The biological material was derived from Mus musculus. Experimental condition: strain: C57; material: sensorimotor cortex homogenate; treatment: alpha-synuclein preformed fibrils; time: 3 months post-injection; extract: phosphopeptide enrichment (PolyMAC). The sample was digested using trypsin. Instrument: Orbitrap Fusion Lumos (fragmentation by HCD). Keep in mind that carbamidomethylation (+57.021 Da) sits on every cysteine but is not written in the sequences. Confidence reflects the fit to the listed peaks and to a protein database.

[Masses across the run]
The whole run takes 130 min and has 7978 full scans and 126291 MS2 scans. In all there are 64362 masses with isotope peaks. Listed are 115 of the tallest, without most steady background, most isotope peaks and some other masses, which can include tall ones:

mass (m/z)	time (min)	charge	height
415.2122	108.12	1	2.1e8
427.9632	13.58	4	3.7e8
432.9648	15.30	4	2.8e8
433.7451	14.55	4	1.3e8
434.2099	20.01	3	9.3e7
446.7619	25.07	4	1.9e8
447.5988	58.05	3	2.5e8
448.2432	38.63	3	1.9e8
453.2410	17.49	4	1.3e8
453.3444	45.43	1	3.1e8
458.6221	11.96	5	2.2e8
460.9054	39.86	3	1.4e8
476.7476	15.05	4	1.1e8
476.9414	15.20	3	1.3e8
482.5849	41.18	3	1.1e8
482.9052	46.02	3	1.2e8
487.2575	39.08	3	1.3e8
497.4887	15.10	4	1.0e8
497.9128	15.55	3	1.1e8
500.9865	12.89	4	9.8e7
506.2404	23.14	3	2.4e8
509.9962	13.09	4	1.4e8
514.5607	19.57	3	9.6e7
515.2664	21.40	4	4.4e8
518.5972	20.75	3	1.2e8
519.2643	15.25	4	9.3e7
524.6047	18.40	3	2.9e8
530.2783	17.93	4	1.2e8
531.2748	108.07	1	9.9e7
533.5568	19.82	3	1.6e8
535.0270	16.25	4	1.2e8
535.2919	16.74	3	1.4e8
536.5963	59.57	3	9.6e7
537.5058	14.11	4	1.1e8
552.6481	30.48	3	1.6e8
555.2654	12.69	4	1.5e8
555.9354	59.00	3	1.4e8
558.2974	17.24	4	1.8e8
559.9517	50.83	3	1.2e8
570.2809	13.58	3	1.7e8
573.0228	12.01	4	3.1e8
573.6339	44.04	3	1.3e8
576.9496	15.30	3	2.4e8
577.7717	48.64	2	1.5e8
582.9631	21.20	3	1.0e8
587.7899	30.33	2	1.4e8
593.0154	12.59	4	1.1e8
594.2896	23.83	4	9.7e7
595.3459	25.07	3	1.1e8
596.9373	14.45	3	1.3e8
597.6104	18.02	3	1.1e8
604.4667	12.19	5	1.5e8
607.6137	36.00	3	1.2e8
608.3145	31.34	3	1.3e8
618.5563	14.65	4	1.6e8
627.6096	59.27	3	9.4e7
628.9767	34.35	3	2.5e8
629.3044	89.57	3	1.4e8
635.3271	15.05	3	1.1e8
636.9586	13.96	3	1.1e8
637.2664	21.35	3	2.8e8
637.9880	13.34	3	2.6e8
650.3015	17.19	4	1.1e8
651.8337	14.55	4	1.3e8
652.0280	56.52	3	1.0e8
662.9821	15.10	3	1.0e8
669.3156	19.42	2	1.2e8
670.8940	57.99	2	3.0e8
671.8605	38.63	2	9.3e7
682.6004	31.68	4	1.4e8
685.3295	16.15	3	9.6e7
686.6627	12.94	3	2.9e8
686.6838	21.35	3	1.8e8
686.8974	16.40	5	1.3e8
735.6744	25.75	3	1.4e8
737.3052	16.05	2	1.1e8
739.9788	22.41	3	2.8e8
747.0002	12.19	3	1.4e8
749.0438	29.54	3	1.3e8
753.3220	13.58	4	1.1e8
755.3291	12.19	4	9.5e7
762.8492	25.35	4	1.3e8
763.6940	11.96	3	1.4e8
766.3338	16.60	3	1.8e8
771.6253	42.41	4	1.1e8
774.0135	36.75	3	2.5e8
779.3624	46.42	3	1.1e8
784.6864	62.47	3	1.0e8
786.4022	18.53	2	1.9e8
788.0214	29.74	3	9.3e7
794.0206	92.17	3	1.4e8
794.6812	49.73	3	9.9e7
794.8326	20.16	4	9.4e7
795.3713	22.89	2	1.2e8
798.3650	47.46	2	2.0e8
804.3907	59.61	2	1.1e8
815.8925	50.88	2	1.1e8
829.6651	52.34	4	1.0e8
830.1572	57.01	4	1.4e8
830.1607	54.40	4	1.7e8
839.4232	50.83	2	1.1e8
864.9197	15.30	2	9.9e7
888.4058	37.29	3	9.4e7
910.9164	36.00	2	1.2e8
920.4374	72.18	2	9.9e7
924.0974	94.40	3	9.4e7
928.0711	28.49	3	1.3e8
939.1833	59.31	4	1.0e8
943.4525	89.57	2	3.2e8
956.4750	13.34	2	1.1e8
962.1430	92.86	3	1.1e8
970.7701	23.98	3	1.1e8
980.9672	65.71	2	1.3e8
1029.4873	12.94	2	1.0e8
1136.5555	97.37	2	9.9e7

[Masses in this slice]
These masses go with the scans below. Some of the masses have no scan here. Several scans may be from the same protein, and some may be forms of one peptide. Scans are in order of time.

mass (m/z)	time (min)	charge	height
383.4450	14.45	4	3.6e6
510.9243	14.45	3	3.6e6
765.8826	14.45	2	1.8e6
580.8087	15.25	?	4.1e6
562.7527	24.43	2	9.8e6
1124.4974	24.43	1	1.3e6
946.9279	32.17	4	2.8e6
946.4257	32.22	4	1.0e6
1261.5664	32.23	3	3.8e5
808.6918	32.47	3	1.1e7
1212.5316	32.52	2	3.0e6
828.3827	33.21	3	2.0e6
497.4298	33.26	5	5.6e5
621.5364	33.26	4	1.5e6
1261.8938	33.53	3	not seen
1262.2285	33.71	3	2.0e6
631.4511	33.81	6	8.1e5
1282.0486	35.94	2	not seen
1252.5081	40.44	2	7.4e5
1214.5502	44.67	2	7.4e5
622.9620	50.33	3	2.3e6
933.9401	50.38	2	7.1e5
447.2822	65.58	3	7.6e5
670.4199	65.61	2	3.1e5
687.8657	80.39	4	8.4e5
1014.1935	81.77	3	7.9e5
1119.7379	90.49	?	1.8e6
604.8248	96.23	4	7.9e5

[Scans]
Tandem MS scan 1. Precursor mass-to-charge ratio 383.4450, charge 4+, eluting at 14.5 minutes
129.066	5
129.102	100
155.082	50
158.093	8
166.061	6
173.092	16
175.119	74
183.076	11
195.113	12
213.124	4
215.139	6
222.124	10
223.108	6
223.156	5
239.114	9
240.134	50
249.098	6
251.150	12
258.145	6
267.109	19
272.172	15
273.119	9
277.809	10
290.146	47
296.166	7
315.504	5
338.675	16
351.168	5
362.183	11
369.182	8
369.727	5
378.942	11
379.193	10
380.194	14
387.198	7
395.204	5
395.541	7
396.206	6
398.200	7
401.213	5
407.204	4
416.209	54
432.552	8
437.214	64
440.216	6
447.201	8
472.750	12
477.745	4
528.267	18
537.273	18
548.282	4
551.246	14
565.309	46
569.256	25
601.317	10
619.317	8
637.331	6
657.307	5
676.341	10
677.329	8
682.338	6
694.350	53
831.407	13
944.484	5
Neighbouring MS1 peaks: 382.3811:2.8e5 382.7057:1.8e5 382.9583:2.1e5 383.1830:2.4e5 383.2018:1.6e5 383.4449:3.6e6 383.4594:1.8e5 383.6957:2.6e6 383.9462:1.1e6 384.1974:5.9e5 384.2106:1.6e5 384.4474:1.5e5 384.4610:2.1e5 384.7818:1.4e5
Explained peaks: 175.12 y1 +R, 290.15 y2 +D, 437.21 y3 +F, 565.31 y4 +K, 694.35 y5 +E, 831.41 y6 +H, 416.21 y6^2, 277.81 y6^3, 944.48 y7 +L, 472.75 y7^2, 315.50 y7^3, 537.27 y8^2 +E, 601.32 y9^2 +K, 401.21 y9^3, 158.09 y1-NH3, 273.12 y2-NH3, 548.28 y4-NH3, 676.34 y5-H2O, 677.33 y5-NH3, 338.68 y5-H2O^2, 407.20 y6-H2O^2, 528.27 y8-H2O^2, 183.08 b2-H2O, 440.22 b4-H2O, 569.26 b5-H2O, 682.34 b6-H2O, 173.09 a2, 378.94 parent-H2O^4, 223.16 int(LH-CO), 239.11 int(HE-CO), 240.13 int(EK-H2O), 249.10 int(HE-H2O), 251.15 int(LH), 258.15 int(EK), 267.11 int(HE), 362.18 int(ELH-H2O), 380.19 int(ELH), 395.20 int(HEK), 379.19 parent-H2O^4 13C
Interpretation: EAEKELHEKFDR, 0.99
Source protein: Septin-6 (Septin6, Q9R1T4)

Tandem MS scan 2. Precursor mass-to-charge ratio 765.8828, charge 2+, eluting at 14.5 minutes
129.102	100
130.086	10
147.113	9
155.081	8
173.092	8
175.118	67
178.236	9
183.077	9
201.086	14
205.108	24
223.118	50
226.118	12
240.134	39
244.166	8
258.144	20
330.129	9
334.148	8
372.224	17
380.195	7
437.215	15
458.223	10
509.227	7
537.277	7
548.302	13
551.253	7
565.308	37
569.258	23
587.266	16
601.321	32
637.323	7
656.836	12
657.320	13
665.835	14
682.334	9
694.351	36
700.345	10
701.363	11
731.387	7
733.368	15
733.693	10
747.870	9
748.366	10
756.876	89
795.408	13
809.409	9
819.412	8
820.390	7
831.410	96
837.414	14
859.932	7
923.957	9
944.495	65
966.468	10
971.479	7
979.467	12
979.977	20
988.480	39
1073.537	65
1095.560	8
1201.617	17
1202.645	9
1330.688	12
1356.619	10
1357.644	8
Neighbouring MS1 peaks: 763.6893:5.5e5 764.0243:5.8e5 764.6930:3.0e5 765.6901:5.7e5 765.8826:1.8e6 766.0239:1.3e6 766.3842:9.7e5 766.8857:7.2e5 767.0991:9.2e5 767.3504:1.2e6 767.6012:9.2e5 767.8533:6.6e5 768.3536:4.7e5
Same neutral mass as scan 1, at another charge and at about the same time. Shared peaks include that scan's y1, y3, y4, y5, y6, y7, y8^2 and y9^2.
Explained peaks: 175.12 y1 +R, 437.22 y3 +FD, 565.31 y4 +K, 694.35 y5 +E, 831.41 y6 +H, 944.50 y7 +L, 1073.54 y8 +E, 537.28 y8^2, 1201.62 y9 +K, 601.32 y9^2, 1330.69 y10 +E, 665.84 y10^2, 701.36 y11^2 +A, 201.09 b2 +EA, 330.13 b3 +E, 458.22 b4 +K, 587.27 b5 +E, 700.35 b6 +L, 837.41 b7 +H, 966.47 b8 +E, 1356.62 b11 +KFD, 656.84 y10-H2O^2, 657.32 y10-NH3^2, 183.08 b2-H2O, 569.26 b5-H2O, 682.33 b6-H2O, 819.41 b7-H2O, 820.39 b7-NH3, 173.09 a2, 809.41 a7, 756.88 parent-H2O^2, 240.13 int(EK-H2O), 258.14 int(EK), 380.20 int(ELH)
Interpretation: EAEKELHEKFDR, 0.99
Source protein: Septin-6 (Septin6, Q9R1T4)

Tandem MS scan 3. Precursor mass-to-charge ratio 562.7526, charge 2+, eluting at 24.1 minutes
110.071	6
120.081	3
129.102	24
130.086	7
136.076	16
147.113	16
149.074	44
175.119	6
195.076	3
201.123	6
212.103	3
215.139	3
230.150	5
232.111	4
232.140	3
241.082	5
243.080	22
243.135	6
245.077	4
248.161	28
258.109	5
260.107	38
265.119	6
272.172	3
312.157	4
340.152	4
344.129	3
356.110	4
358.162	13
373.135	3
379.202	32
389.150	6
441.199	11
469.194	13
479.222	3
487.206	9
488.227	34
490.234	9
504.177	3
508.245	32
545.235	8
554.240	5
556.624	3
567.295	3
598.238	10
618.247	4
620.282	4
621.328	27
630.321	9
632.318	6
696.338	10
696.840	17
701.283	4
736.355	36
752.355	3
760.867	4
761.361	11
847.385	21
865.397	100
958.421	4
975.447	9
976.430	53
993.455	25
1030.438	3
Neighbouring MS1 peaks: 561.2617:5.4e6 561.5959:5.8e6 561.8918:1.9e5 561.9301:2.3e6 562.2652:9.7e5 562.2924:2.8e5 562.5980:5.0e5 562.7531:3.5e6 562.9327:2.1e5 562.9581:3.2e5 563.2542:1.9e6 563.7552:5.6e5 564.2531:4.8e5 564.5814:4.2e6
Explained peaks: 147.11 y1 +K, 248.16 y2 +T, 379.20 y3 +M, 508.25 y4 +E, 621.33 y5 +I, 736.36 y6 +D, 865.40 y7 +E, 993.46 y8 +Q, 260.11 b2 +MQ, 389.15 b3 +E, 504.18 b4 +D, 129.10 y1-H2O, 130.09 y1-NH3, 230.15 y2-H2O, 490.23 y4-H2O, 847.39 y7-H2O, 975.45 y8-H2O, 976.43 y8-NH3, 488.23 y8-H2O^2, 243.08 b2-NH3, 232.11 a2, 554.24 parent-NH3^2, 215.14 int(IE-CO), 243.14 int(IE), 245.08 int(ED), 258.11 int(QE), 340.15 int(EDI-H2O), 358.16 int(EDI), 373.14 int(QED), 487.21 int(EDIE)
Interpretation: MQEDIEMTK, 0.99
Source protein: Excitatory amino acid transporter 2 (Slc1a2, P43006)

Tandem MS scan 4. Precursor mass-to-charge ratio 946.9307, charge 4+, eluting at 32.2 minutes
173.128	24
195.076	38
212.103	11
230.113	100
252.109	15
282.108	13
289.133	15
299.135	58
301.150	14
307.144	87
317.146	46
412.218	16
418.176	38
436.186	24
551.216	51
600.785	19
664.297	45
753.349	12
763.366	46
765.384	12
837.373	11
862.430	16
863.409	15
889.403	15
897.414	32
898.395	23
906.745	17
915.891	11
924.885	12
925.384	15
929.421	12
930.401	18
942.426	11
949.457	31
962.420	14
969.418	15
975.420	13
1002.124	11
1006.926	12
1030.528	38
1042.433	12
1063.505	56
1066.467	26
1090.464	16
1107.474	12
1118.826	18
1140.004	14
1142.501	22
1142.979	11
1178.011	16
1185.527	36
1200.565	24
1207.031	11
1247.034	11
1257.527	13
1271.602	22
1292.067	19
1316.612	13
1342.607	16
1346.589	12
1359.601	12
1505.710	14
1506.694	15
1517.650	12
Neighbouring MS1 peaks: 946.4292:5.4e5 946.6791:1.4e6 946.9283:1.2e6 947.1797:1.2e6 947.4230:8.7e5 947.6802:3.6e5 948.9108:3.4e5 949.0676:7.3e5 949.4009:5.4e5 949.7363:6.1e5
Explained peaks: 307.14 y2 +CK, 436.19 y3 +E, 551.22 y4 +D, 664.30 y5 +I, 763.37 y6 +V, 862.43 y7 +V, 949.46 y8 +S, 1063.51 y9 +N, 1200.57 y10 +H, 600.79 y10^2, 1271.60 y11 +A, 1505.71 y13 +YA, 753.35 y13^2, 1359.60 y23^2, 906.75 y23^3, 230.11 b2 +TQ, 317.15 b3 +S, 1292.07 b22^2, 289.13 y2-H2O, 418.18 y3-H2O, 1140.00 y20-NH3^2, 212.10 b2-H2O, 299.14 b3-H2O, 412.22 b4-H2O, 1185.53 b10-NH3, 252.11 int(NH), 301.15 int(NSV)
Interpretation: TQSIYDDKNHRESNSN[Deamidated]QCVYAAHNSVVIDECK via the M+2 peak, 0.30; or TQSIYDDKNHRESN[Deamidated]SNQCVYAAHNSVVIDECK via the M+2 peak, 0.25; or TQSIYDDKN[Deamidated]HRESNSNQCVYAAHNSVVIDECK via the M+2 peak, 0.20; or TQSIYDDKNHRESNSNQCVYAAHNSVVIDECK via the M+3 peak, 0.05
Either deamidation, or the instrument picked a heavier isotope.
Source protein: Excitatory amino acid transporter 2 (Slc1a2, P43006)

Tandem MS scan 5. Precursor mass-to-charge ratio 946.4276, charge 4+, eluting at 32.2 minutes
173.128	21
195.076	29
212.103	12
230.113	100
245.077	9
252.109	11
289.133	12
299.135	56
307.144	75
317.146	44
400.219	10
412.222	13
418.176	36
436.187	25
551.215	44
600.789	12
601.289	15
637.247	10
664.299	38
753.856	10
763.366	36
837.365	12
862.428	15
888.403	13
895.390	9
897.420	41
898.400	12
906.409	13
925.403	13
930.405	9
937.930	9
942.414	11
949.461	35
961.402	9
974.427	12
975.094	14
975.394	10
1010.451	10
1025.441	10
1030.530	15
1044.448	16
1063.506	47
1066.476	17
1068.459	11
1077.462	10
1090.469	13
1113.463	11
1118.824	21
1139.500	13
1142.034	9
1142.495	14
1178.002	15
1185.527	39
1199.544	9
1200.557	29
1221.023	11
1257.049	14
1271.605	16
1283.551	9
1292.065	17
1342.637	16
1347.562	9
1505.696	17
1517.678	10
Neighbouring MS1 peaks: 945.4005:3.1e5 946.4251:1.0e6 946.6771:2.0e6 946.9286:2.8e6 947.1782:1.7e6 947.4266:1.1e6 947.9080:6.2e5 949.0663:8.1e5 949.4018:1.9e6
Explained peaks: 307.14 y2 +CK, 436.19 y3 +E, 551.22 y4 +D, 664.30 y5 +I, 763.37 y6 +V, 862.43 y7 +V, 949.46 y8 +S, 1063.51 y9 +N, 1200.56 y10 +H, 600.79 y10^2, 1271.61 y11 +A, 1342.64 y12 +A, 1505.70 y13 +Y, 230.11 b2 +TQ, 317.15 b3 +S, 888.40 b15^2, 1139.50 b19^2, 1221.02 b20^2 +Y, 1292.07 b22^2 +AA, 974.43 b25^3 +HNS, 289.13 y2-H2O, 418.18 y3-H2O, 937.93 y16-H2O^2, 212.10 b2-H2O, 299.14 b3-H2O, 412.22 b4-H2O, 1185.53 b10-NH3, 1283.55 b22-NH3^2, 245.08 int(DE), 252.11 int(NH), 400.22 int(NSVV), 601.29 y10^2 13C
Interpretation: TQSIYDDKNHRESNSN[Deamidated]QCVYAAHNSVVIDECK, 0.65; or TQSIYDDKNHRESNSNQ[Deamidated]CVYAAHNSVVIDECK, 0.10; or TQSIYDDKN[Deamidated]HRESNSNQCVYAAHNSVVIDECK, 0.05
The site of the modification is ambiguous.
Source protein: Excitatory amino acid transporter 2 (Slc1a2, P43006), if the peptide is right

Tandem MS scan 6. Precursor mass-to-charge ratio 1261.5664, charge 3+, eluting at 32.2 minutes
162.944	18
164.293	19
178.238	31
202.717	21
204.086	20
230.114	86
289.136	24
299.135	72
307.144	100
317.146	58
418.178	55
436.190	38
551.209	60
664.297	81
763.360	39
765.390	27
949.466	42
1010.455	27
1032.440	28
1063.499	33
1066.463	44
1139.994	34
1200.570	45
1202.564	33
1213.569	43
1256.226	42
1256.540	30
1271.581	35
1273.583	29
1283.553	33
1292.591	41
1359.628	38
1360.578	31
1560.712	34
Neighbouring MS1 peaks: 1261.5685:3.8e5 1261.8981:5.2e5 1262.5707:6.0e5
Explained peaks: 307.14 y2 +CK, 436.19 y3 +E, 551.21 y4 +D, 664.30 y5 +I, 763.36 y6 +V, 949.47 y8 +SV, 1063.50 y9 +N, 1200.57 y10 +H, 1271.58 y11 +A, 230.11 b2 +TQ, 317.15 b3 +S, 1066.46 b9, 1359.63 b11 +HR, 1256.54 b21^2, 1360.58 b23^2 +AH, 418.18 y3-H2O, 299.14 b3-H2O, 1283.55 b22-NH3^2
Interpretation: TQSIYDDKN[Deamidated]HRESNSNQCVYAAHNSVVIDECK, 0.15; or TQSIYDDKNHRESNSN[Deamidated]QCVYAAHNSVVIDECK, 0.10; or TQSIYDDKNHRESN[Deamidated]SNQCVYAAHNSVVIDECK, 0.10
The site of the modification is ambiguous.
Source protein: Excitatory amino acid transporter 2 (Slc1a2, P43006), if the peptide is right

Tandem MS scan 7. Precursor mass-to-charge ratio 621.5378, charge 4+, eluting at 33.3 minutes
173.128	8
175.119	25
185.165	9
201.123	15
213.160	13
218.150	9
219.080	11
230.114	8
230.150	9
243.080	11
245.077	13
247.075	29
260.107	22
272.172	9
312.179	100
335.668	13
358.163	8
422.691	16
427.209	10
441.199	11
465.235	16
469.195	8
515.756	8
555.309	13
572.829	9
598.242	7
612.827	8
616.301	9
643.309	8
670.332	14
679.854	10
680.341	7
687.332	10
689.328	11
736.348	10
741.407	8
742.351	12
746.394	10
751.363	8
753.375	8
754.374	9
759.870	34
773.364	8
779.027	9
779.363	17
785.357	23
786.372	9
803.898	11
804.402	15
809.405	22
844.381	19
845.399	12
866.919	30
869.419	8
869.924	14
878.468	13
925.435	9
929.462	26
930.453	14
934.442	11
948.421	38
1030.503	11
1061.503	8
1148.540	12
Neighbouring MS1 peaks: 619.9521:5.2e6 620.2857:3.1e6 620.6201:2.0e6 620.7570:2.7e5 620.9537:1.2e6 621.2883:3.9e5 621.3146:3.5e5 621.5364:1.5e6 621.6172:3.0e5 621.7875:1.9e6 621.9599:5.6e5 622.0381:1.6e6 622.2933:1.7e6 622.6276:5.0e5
Explained peaks: 175.12 y1 +R, 312.18 y2 +H, 427.21 y3 +N[Deamidated], 555.31 y4 +K, 670.33 y5 +D, 335.67 y5^2, 785.36 y6 +D, 948.42 y7 +Y, 1061.50 y8 +I, 1148.54 y9 +S, 689.33 y11^2 +TQ, 753.38 y12^2 +K, 803.90 y13^2 +T, 869.42 y14^2 +M, 260.11 b2 +MQ, 925.44 y15-NH3^2, 243.08 b2-NH3, 358.16 int(EDI), 804.40 y13^2 13C, 869.92 y14^2 13C
Interpretation: MQEDIEMTKTQSIYDDKN[Deamidated]HR, 0.99
Source protein: Excitatory amino acid transporter 2 (Slc1a2, P43006)

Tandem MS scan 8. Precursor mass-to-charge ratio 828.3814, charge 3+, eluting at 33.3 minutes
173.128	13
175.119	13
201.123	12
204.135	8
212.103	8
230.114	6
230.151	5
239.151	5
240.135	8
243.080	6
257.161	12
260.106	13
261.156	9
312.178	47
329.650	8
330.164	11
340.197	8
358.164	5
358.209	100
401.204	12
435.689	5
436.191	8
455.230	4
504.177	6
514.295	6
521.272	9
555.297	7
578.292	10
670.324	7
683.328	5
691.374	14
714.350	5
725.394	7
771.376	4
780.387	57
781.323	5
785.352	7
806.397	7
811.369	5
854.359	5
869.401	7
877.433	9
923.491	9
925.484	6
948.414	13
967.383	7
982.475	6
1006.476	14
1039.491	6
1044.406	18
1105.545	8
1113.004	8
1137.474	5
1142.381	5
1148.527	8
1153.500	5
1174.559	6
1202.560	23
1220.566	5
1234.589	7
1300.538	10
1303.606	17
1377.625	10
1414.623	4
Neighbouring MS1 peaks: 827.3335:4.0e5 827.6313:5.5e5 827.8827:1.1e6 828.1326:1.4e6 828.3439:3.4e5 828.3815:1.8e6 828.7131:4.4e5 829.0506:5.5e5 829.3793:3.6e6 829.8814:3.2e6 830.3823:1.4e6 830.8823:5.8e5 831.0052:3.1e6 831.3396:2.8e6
The same neutral mass as scan 7, in a different charge state and at about the same time. The peaks in common include scan 7's y1, y2, y4, y5, y6, y7, y9 and y14^2.
Explained peaks: 175.12 y1 +R, 312.18 y2 +H, 555.30 y4 +KN[Deamidated], 670.32 y5 +D, 785.35 y6 +D, 948.41 y7 +Y, 1148.53 y9 +SI, 1377.63 y11 +TQ, 869.40 y14^2 +MTK, 260.11 b2 +MQ, 504.18 b4 +ED, 1039.49 y17-NH3^2, 243.08 b2-NH3, 340.20 int(KTQ-H2O), 358.21 int(KTQ)
Interpretation: MQEDIEMTKTQSIYDDKN[Deamidated]HR, 0.99
Source protein: Excitatory amino acid transporter 2 (Slc1a2, P43006)

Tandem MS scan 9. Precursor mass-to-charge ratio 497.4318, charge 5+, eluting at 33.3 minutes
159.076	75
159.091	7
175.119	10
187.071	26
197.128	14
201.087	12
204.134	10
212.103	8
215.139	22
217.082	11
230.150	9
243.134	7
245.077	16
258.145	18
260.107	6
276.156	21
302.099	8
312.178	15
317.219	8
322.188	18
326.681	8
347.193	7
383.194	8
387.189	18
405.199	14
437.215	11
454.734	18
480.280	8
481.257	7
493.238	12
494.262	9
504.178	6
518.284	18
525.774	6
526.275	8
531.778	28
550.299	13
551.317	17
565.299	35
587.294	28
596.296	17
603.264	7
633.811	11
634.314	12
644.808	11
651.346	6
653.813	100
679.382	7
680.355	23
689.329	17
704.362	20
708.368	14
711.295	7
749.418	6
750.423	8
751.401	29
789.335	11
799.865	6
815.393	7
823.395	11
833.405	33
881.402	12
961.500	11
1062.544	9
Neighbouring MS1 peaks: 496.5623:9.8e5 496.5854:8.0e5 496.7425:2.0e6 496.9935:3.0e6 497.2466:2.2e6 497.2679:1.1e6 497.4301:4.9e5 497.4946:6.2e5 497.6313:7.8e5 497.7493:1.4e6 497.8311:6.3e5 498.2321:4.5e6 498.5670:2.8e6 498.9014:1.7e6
Explained peaks: 175.12 y1 +R, 312.18 y2 +H, 689.33 y11^2, 260.11 b2 +MQ, 504.18 b4 +ED
Interpretation: MQEDIEMTKTQSIYDDKN[Deamidated]HR, 0.45
Source protein: Excitatory amino acid transporter 2 (Slc1a2, P43006), if the peptide is right

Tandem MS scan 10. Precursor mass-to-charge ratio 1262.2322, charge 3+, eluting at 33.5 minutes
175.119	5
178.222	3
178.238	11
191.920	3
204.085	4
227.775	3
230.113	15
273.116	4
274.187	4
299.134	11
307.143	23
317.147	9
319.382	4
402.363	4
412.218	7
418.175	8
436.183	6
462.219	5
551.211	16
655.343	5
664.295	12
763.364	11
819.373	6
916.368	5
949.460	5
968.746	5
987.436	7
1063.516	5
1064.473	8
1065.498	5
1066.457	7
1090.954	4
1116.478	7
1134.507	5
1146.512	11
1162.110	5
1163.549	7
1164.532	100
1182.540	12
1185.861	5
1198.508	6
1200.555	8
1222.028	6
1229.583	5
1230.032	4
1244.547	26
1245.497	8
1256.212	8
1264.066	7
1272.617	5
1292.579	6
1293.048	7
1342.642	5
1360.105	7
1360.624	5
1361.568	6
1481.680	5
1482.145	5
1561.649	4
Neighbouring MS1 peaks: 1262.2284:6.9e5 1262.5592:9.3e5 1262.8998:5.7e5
Explained peaks: 307.14 y2 +CK, 436.18 y3 +E, 551.21 y4 +D, 664.30 y5 +I, 763.36 y6 +V, 949.46 y8 +SV, 1063.52 y9 +N, 1200.56 y10 +H, 1342.64 y12 +AA, 230.11 b2 +TQ, 317.15 b3 +S, 1066.46 b9, 418.18 y3-H2O, 1182.54 y10-H2O, 299.13 b3-H2O, 412.22 b4-H2O
Interpretation: TQSIYDDKN[Deamidated]HRESNSNQCVYAAHNSVVIDECK via the M+2 peak, 0.30; or TQSIYDDKNHRESNSNQCVYAAHNSVVIDECK via the M+3 peak, 0.25; or TQSIYDDKNHRESNSN[Deamidated]QCVYAAHNSVVIDECK via the M+2 peak, 0.15; or TQSIYDDKNHRESN[Deamidated]SNQCVYAAHNSVVIDECK via the M+2 peak, 0.15
Either deamidation, or the instrument picked a heavier isotope.
Source protein: Excitatory amino acid transporter 2 (Slc1a2, P43006)

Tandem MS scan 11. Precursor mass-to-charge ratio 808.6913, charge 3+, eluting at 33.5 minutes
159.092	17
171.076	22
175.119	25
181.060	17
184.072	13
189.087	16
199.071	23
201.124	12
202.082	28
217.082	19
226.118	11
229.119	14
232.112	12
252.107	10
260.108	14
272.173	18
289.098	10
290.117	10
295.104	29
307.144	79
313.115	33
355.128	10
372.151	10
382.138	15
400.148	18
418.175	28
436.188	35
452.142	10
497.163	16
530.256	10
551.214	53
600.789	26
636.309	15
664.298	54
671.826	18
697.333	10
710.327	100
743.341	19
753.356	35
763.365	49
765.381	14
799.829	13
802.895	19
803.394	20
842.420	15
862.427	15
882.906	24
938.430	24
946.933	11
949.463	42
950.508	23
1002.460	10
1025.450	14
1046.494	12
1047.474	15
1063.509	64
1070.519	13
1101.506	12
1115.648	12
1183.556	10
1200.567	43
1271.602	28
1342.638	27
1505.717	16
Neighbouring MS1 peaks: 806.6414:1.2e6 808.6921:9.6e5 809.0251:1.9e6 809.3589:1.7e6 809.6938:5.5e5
Explained peaks: 307.14 y2 +CK, 436.19 y3 +E, 551.21 y4 +D, 664.30 y5 +I, 763.37 y6 +V, 862.43 y7 +V, 949.46 y8 +S, 1063.51 y9 +N, 1200.57 y10 +H, 600.79 y10^2, 1271.60 y11 +A, 636.31 y11^2, 1342.64 y12 +A, 671.83 y12^2, 1505.72 y13 +Y, 753.36 y13^2, 802.90 y14^2 +V, 882.91 y15^2 +C, 946.93 y16^2 +Q, 1047.47 y18^2 +SN, 217.08 b2 +ES, 290.12 y2-NH3, 418.18 y3-H2O, 1046.49 y9-NH3, 938.43 y16-NH3^2, 199.07 b2-H2O, 313.12 b3-H2O, 400.15 b4-H2O, 189.09 a2, 184.07 int(SN-H2O), 201.12 int(ID-CO), 202.08 int(SN), 229.12 int(ID), 232.11 int(CV-CO), 252.11 int(HN), 260.11 int(CV), 289.10 int(QC), 803.39 y14^2 13C
Interpretation: ESNSNQCVYAAHNSVVIDECK, 0.99
Source protein: Excitatory amino acid transporter 2 (Slc1a2, P43006)

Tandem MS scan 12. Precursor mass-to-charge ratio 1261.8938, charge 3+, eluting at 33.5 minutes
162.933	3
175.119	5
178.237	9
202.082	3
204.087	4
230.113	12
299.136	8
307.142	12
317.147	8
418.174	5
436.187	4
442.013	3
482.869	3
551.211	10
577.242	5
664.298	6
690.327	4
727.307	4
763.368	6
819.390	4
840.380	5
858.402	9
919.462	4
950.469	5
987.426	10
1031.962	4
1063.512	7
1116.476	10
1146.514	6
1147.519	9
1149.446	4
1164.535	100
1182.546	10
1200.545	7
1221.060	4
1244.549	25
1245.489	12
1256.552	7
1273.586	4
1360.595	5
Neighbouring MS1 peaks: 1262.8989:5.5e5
Explained peaks: 307.14 y2 +CK, 436.19 y3 +E, 551.21 y4 +D, 664.30 y5 +I, 763.37 y6 +V, 1063.51 y9 +NSV, 230.11 b2 +TQ, 317.15 b3 +S, 1256.55 b21^2, 1360.60 b23^2 +AH, 418.17 y3-H2O, 299.14 b3-H2O
Interpretation: TQSIYDDKN[Deamidated]HRESNSNQCVYAAHNSVVIDECK via the M+1 peak, 0.30; or TQSIYDDKNHRESNSN[Deamidated]QCVYAAHNSVVIDECK via the M+1 peak, 0.25; or TQSIYDDKNHRESN[Deamidated]SNQCVYAAHNSVVIDECK via the M+1 peak, 0.25; or TQSIYDDKNHRESNSNQ[Deamidated]CVYAAHNSVVIDECK via the M+1 peak, 0.10
Source protein: Excitatory amino acid transporter 2 (Slc1a2, P43006)

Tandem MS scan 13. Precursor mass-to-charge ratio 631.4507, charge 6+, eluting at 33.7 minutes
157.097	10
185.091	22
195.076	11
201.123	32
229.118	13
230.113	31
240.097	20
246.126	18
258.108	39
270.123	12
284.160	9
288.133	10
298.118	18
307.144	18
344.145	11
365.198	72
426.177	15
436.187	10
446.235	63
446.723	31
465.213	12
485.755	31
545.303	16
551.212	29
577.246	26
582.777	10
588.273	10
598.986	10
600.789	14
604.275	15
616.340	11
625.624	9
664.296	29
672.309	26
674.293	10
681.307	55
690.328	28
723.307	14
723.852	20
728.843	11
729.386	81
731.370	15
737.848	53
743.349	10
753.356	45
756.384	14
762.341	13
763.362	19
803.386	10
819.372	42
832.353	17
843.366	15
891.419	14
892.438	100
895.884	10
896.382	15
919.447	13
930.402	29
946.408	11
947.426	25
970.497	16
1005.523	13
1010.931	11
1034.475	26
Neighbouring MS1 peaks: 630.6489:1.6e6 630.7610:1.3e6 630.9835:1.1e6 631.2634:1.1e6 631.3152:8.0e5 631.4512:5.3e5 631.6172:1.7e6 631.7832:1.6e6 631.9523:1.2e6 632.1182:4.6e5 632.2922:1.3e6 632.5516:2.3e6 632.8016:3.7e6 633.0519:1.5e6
Explained peaks: 307.14 y2 +CK, 436.19 y3 +E, 551.21 y4 +D, 664.30 y5 +I, 763.36 y6 +V, 600.79 y10^2, 753.36 y13^2 +YAA, 230.11 b2 +TQ
Interpretation: TQSIYDDKNHRESNSN[Deamidated]QCVYAAHNSVVIDECK via the M+1 peak, 0.20; or TQSIYDDKNHRESN[Deamidated]SNQCVYAAHNSVVIDECK via the M+1 peak, 0.20; or TQSIYDDKNHRESNSNQ[Deamidated]CVYAAHNSVVIDECK via the M+1 peak, 0.20; or TQSIYDDKN[Deamidated]HRESNSNQCVYAAHNSVVIDECK via the M+1 peak, 0.15
Source protein: Excitatory amino acid transporter 2 (Slc1a2, P43006), if the peptide is right

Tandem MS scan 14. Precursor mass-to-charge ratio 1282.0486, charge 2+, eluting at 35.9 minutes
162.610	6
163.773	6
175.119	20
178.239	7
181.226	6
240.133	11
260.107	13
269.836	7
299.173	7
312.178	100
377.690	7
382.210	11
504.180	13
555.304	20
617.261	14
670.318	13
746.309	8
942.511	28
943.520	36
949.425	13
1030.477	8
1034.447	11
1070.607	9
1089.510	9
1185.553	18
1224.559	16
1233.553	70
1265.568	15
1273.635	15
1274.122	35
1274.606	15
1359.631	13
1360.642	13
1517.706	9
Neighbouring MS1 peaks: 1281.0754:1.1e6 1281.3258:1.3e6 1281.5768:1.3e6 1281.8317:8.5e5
Relative to scan 8, the neutral mass is about 79.96 Da heavier. Recurring here: that scan's b2, b4, y1, y2, y4 and y5.
Explained peaks: 175.12 y1 +R, 312.18 y2 +H, 555.30 y4 +KN[Deamidated], 670.32 y5 +D, 1030.48 y16^2, 260.11 b2 +MQ, 504.18 b4 +ED, 617.26 b5 +I, 746.31 b6 +E, 1359.63 y11-H2O, 1517.71 b13-H3PO4, 1360.64 y11-H2O 13C
Interpretation: MQEDIEMT[Phospho]KTQSIYDDKN[Deamidated]HR, 0.90
Source protein: Excitatory amino acid transporter 2 (Slc1a2, P43006)

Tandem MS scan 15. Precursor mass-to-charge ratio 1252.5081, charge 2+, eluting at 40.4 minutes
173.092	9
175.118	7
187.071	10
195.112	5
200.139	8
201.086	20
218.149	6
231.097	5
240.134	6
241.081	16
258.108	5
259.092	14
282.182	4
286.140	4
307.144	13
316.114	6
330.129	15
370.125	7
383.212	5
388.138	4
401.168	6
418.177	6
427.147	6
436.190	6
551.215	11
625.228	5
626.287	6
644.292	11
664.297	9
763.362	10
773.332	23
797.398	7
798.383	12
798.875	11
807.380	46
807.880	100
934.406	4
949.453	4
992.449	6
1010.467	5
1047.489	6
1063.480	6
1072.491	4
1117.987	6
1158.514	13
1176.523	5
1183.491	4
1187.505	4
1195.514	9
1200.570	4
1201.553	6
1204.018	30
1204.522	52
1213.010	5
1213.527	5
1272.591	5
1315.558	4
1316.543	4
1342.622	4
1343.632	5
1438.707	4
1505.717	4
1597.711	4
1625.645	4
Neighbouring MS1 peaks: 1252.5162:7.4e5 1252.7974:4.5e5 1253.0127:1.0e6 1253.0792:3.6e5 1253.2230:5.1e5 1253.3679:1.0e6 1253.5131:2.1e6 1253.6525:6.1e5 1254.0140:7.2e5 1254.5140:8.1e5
Against scan 11, this peptide measures about 79.95 Da heavier. Shared peaks include that scan's y4, y5, y6, y8, y10, y12, y13 and y18^2.
Explained peaks: 307.14 y2 +CK, 436.19 y3 +E, 551.22 y4 +D, 664.30 y5 +I, 763.36 y6 +V, 949.45 y8 +SV, 1200.57 y10 +HN, 1342.62 y12 +AA, 1505.72 y13 +Y, 1047.49 y18^2, 418.18 y3-H2O, 1343.63 y12 13C
Interpretation: ES[Phospho]NSNQCVYAAHNSVVIDECK, 0.60; or ESNS[Phospho]NQCVYAAHNSVVIDECK, 0.25
The site of the modification is ambiguous.
Source protein: Excitatory amino acid transporter 2 (Slc1a2, P43006)

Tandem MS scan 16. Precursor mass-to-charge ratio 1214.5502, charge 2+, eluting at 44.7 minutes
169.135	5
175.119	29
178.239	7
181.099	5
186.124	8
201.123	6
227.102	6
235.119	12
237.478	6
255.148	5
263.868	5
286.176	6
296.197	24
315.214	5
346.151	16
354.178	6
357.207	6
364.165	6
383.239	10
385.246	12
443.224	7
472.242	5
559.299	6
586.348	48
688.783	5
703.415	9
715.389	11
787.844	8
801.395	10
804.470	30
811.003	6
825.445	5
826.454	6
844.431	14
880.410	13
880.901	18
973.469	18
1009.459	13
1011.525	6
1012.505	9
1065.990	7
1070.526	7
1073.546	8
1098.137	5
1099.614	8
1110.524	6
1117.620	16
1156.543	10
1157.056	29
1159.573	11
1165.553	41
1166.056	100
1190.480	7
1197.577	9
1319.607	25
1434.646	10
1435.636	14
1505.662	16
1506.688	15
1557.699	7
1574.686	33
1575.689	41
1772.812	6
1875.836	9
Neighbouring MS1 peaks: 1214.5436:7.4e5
Explained peaks: 175.12 y1 +R, 586.35 y4 +PWK, 715.39 y5 +E, 844.43 y6 +E, 973.47 y7 +E, 1159.57 y9 +SV, 1319.61 y10 +C, 1434.65 y11 +D, 1505.66 y12 +A, 201.12 b2 +VT, 385.25 b4 +LA, 1574.69 y13-H3PO4, 787.84 y13-H3PO4^2, 880.41 y15-H3PO4^2, 296.20 b3-H2O, 825.45 b9-H3PO4, 1165.55 parent-H3PO4^2, 286.18 int(TLA), 1166.06 parent-H3PO4^2 13C, 1575.69 y13-H3PO4 13C
Interpretation: VTLAAN[Deamidated]GKS[Phospho]ADCSVEEEPWKR, 0.90
Source protein: Excitatory amino acid transporter 2 (Slc1a2, P43006)

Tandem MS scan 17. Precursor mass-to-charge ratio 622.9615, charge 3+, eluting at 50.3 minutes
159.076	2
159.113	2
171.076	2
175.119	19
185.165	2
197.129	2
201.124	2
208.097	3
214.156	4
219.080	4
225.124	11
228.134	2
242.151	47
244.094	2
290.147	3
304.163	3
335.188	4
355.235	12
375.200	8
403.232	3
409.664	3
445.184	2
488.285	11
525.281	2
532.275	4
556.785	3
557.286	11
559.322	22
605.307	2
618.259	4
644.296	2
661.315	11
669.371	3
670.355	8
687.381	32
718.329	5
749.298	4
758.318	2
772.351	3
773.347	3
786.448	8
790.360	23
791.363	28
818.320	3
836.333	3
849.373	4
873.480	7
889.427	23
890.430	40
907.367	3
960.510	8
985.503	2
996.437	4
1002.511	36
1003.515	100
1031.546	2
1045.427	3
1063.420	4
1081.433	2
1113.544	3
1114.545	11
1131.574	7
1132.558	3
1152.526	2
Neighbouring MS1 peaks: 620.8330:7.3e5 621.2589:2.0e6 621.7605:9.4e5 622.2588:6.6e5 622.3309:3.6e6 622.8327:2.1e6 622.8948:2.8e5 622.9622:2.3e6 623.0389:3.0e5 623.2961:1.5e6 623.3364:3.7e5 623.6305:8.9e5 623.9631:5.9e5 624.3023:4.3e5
Explained peaks: 175.12 y1 +R, 304.16 y2 +E, 375.20 y3 +A, 488.29 y4 +L, 559.32 y5 +A, 687.38 y6 +Q, 786.45 y7 +V, 873.48 y8 +S, 960.51 y9 +S, 1031.55 y10 +A, 618.26 b5, 749.30 b6 +M, 836.33 b7 +S, 907.37 b8 +A, 1081.43 b10 +SS, 669.37 y6-H2O, 670.36 y6-NH3, 335.19 y6-H2O^2, 818.32 b7-H2O, 409.66 b7-H2O^2, 445.18 b8-H2O^2, 1063.42 b10-H2O, 219.08 a2
Interpretation: DMKDQMSASSVQALAER, 0.99
Source protein: Syntaxin-6 (Stx6, Q9JKK1)

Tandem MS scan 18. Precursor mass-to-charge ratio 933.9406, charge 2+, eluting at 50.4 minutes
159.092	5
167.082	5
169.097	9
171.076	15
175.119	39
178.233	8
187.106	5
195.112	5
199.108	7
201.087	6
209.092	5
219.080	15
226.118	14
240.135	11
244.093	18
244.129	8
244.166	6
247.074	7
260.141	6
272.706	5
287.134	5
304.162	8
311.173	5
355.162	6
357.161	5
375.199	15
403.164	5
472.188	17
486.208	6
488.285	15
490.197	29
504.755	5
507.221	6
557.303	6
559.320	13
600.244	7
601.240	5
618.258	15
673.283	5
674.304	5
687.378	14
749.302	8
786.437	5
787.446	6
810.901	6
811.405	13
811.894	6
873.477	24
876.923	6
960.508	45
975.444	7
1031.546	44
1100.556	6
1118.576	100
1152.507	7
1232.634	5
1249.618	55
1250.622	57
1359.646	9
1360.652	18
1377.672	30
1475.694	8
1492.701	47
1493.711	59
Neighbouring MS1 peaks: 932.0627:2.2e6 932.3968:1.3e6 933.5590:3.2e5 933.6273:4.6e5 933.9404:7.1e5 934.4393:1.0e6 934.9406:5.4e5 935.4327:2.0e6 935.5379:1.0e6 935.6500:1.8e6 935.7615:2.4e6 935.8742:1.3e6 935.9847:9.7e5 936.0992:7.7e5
The same neutral mass as scan 17, in a different charge state and at about the same time. Shared peaks include that scan's y3, y4, y5, y6, y7, y8, y9 and y10.
Explained peaks: 175.12 y1 +R, 304.16 y2 +E, 375.20 y3 +A, 488.29 y4 +L, 559.32 y5 +A, 687.38 y6 +Q, 786.44 y7 +V, 873.48 y8 +S, 960.51 y9 +S, 1031.55 y10 +A, 1118.58 y11 +S, 1249.62 y12 +M, 1377.67 y13 +Q, 810.90 y15^2 +KD, 247.07 b2 +DM, 490.20 b4 +KD, 618.26 b5 +Q, 749.30 b6 +M, 287.13 y2-NH3, 1100.56 y11-H2O, 1360.65 y13-NH3, 1475.69 y14-NH3, 357.16 b3-H2O, 472.19 b4-H2O, 600.24 b5-H2O, 219.08 a2, 169.10 int(SV-H2O), 187.11 int(SV), 201.09 int(AE), 244.09 int(DQ), 244.13 int(KD), 260.14 int(MK), 1250.62 y12 13C
Interpretation: DMKDQMSASSVQALAER, 0.99
Source protein: Syntaxin-6 (Stx6, Q9JKK1)

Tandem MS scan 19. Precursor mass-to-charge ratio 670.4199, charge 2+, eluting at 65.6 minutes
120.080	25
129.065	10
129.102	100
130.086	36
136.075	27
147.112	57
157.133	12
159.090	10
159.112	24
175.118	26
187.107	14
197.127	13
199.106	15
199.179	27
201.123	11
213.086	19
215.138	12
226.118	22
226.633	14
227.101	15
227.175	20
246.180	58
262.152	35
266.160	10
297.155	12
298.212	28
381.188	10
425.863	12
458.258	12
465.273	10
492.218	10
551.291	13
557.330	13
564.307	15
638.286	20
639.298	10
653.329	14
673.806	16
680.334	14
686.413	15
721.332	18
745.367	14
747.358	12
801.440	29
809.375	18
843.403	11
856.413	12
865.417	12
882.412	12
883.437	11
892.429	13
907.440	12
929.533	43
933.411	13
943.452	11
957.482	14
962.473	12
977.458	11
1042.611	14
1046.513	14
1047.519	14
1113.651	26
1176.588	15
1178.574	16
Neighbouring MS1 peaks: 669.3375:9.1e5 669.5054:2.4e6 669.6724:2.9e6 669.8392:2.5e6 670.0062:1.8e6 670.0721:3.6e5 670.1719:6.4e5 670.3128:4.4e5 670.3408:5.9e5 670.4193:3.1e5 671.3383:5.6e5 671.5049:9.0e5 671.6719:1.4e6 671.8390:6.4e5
Explained peaks: 175.12 y1 +R, 686.41 y6, 801.44 y7 +D, 929.53 y8 +K, 465.27 y8^2, 1042.61 y9 +I, 1113.65 y10 +A, 557.33 y10^2, 227.18 b2 +II, 298.21 b3 +A, 199.18 a2
Interpretation: IIAIKDLEVVAR, 0.99
Source protein: Excitatory amino acid transporter 2 (Slc1a2, P43006)

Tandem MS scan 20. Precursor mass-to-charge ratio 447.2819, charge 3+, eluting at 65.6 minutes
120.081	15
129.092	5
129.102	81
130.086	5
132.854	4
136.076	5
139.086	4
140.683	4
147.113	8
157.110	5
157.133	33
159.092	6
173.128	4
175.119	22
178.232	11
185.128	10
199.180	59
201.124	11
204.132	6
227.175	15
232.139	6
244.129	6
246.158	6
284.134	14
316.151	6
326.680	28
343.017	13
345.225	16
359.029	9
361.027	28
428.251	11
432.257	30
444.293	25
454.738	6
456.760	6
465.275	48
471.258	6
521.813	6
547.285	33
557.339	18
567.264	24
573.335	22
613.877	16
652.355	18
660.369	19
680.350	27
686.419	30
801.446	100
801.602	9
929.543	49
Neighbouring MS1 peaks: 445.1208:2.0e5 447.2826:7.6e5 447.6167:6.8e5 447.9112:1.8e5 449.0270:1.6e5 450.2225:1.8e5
The same neutral mass as scan 19, at another charge and at about the same time. The peaks in common include scan 19's b2, y1, y6, y7, y8, y8^2 and y10^2.
Explained peaks: 175.12 y1 +R, 246.16 y2 +A, 345.23 y3 +V, 444.29 y4 +V, 573.34 y5 +E, 686.42 y6 +L, 801.45 y7 +D, 929.54 y8 +K, 465.28 y8^2, 521.81 y9^2 +I, 557.34 y10^2 +A, 613.88 y11^2 +I, 227.18 b2 +II, 456.76 y8-NH3^2, 199.18 a2, 157.13 int(IA-CO), 185.13 int(IA), 244.13 int(KD), 428.25 int(AIKD)
Interpretation: IIAIKDLEVVAR, 0.99
Source protein: Excitatory amino acid transporter 2 (Slc1a2, P43006)

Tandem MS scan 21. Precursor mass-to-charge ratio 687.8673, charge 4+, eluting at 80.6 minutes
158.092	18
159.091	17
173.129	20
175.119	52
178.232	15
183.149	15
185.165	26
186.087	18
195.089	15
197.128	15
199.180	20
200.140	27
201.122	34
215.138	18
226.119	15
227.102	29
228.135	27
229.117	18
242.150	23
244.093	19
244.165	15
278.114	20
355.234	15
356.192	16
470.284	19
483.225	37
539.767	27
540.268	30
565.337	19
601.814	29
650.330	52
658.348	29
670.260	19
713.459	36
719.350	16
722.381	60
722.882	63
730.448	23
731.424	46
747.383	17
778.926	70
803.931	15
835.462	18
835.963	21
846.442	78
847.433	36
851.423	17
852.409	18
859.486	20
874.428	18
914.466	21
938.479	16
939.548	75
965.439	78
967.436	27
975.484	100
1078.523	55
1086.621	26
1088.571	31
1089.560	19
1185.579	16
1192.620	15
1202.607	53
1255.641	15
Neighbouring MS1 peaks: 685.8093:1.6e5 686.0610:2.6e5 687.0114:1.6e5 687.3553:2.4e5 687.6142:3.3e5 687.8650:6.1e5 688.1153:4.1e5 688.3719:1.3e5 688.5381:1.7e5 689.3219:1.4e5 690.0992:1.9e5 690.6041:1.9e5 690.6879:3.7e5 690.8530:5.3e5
Explained peaks: no ion series assigned
Interpretation: unknown

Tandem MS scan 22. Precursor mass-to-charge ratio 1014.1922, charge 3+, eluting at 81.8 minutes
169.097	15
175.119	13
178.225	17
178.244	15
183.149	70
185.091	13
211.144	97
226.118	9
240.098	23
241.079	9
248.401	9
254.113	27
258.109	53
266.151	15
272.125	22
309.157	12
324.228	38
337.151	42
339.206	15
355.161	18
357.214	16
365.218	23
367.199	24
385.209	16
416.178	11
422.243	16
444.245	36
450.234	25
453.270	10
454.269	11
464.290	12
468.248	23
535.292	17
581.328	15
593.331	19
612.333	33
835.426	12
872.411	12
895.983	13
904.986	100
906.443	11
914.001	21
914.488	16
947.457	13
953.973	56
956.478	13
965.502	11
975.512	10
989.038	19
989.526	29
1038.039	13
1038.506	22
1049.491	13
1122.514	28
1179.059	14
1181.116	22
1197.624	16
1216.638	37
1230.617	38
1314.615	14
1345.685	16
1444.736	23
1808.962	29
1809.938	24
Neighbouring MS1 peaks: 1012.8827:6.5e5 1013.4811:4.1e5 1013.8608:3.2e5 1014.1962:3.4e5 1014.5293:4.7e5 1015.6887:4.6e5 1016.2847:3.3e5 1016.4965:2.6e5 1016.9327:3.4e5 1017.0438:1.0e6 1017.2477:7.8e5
Explained peaks: 444.25 y4, 612.33 y6 +PA, 1314.62 y13, 953.97 y19^2, 258.11 b2 +EQ, 355.16 b3 +P, 468.25 b4 +L, 581.33 b5 +L, 1216.64 y13-H3PO4, 1345.69 y14-H3PO4, 1444.74 y15-H3PO4, 1808.96 y19-H3PO4, 904.99 y19-H3PO4^2, 989.04 y21-H3PO4^2, 1181.12 y25-H3PO4^2, 240.10 b2-H2O, 241.08 b2-NH3, 337.15 b3-H2O, 450.23 b4-H2O, 835.43 b8-NH3, 169.10 int(PA), 183.15 int(PL-CO), 185.09 int(PS), 211.14 int(PL), 226.12 int(QP), 254.11 int(PSS-H2O), 266.15 int(PAP), 272.13 int(PSS), 324.23 int(PLL), 339.21 int(QPL), 365.22 int(PPAV), 385.21 int(LPSS), 464.29 int(PPAVV), 593.33 int(PPAVVE)
Interpretation: EQPLLPSSLPAPPAVVEPAGRPGS[Phospho]PAPAEK via the M+1 peak, 0.90
Source protein: Potassium channel subfamily K member 4 (Kcnk4, O88454)

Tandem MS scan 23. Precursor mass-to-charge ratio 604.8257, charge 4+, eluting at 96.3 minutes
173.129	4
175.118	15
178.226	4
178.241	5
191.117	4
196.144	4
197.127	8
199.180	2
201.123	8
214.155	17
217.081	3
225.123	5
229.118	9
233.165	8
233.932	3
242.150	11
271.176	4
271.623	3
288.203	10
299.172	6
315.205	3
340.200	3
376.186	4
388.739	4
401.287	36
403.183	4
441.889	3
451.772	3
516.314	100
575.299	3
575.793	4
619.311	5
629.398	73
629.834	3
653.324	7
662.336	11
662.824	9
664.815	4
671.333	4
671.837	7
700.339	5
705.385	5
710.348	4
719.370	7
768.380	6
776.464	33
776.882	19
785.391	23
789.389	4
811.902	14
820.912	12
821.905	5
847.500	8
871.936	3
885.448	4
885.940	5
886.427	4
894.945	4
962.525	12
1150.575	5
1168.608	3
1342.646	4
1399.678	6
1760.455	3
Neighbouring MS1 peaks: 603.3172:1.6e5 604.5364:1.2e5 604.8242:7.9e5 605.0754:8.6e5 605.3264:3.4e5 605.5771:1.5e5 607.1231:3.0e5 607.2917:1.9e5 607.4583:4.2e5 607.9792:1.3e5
Explained peaks: 175.12 y1 +R, 288.20 y2 +I, 401.29 y3 +L, 516.31 y4 +D, 629.40 y5 +L, 315.21 y5^2, 776.46 y6 +F, 388.74 y6^2, 847.50 y7 +A, 962.53 y8 +D, 242.15 b2 +QL, 299.17 b3 +G, 671.33 b13^2, 785.39 b15^2 +LD, 820.91 b16^2 +A, 225.12 b2-NH3, 1150.58 b11-NH3, 575.30 b11-H2O^2, 575.79 b11-NH3^2, 619.31 b12-NH3^2, 662.34 b13-H2O^2, 662.82 b13-NH3^2, 719.37 b14-NH3^2, 776.88 b15-NH3^2, 811.90 b16-H2O^2, 885.45 b17-H2O^2, 885.94 b17-NH3^2, 214.16 a2, 271.18 a3, 173.13 int(SL-CO), 201.12 int(SL), 229.12 int(EV), 340.20 int(GPGK), 376.19 int(FLD), 403.18 int(EVSS)
Interpretation: QLGPGKKN[Deamidated]DEVSSLDAFLDLIR, 0.85
Source protein: Excitatory amino acid transporter 2 (Slc1a2, P43006)

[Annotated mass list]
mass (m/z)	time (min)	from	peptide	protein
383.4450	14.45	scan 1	EAEKELHEKFDR	Septin6
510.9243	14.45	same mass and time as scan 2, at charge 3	EAEKELHEKFDR	Septin6
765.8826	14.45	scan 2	EAEKELHEKFDR	Septin6
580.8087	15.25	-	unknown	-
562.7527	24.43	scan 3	MQEDIEMTK	Slc1a2
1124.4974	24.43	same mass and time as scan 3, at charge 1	MQEDIEMTK	Slc1a2
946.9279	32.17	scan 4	TQSIYDDKNHRESNSN[Deamidated]QCVYAAHNSVVIDECK via the M+2 peak (uncertain)	Slc1a2
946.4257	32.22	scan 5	TQSIYDDKNHRESNSN[Deamidated]QCVYAAHNSVVIDECK (uncertain)	Slc1a2, if the peptide is right
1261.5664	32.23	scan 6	TQSIYDDKN[Deamidated]HRESNSNQCVYAAHNSVVIDECK (only a guess)	Slc1a2, if the peptide is right
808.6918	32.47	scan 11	ESNSNQCVYAAHNSVVIDECK	Slc1a2
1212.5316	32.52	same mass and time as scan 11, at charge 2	ESNSNQCVYAAHNSVVIDECK	Slc1a2
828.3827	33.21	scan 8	MQEDIEMTKTQSIYDDKN[Deamidated]HR	Slc1a2
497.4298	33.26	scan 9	MQEDIEMTKTQSIYDDKN[Deamidated]HR (only a guess)	Slc1a2, if the peptide is right
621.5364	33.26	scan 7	MQEDIEMTKTQSIYDDKN[Deamidated]HR	Slc1a2
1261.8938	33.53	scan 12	TQSIYDDKN[Deamidated]HRESNSNQCVYAAHNSVVIDECK via the M+1 peak (uncertain)	Slc1a2
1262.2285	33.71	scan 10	TQSIYDDKN[Deamidated]HRESNSNQCVYAAHNSVVIDECK via the M+2 peak (uncertain)	Slc1a2
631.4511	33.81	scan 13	TQSIYDDKNHRESNSN[Deamidated]QCVYAAHNSVVIDECK via the M+1 peak (only a guess)	Slc1a2, if the peptide is right
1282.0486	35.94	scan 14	MQEDIEMT[Phospho]KTQSIYDDKN[Deamidated]HR	Slc1a2
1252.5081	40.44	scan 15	ES[Phospho]NSNQCVYAAHNSVVIDECK (site uncertain)	Slc1a2
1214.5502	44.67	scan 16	VTLAAN[Deamidated]GKS[Phospho]ADCSVEEEPWKR	Slc1a2
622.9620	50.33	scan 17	DMKDQMSASSVQALAER	Stx6
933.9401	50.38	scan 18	DMKDQMSASSVQALAER	Stx6
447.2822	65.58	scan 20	IIAIKDLEVVAR	Slc1a2
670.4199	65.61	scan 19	IIAIKDLEVVAR	Slc1a2
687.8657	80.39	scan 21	unknown	-
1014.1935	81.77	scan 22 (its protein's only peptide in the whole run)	EQPLLPSSLPAPPAVVEPAGRPGS[Phospho]PAPAEK via the M+1 peak	Kcnk4 (rests on one peptide)
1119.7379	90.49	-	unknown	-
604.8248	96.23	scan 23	QLGPGKKN[Deamidated]DEVSSLDAFLDLIR	Slc1a2

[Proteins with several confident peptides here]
- Scans 3, 4, 7, 8, 10, 11, 12, 14, 15, 16, 19, 20 and 23: 7 peptides of Excitatory amino acid transporter 2 (Slc1a2, P43006). These scans cover residues 152-173, 299-310 and 509-570 of its 572 residues. Scans 5, 6, 9 and 13 may belong here too.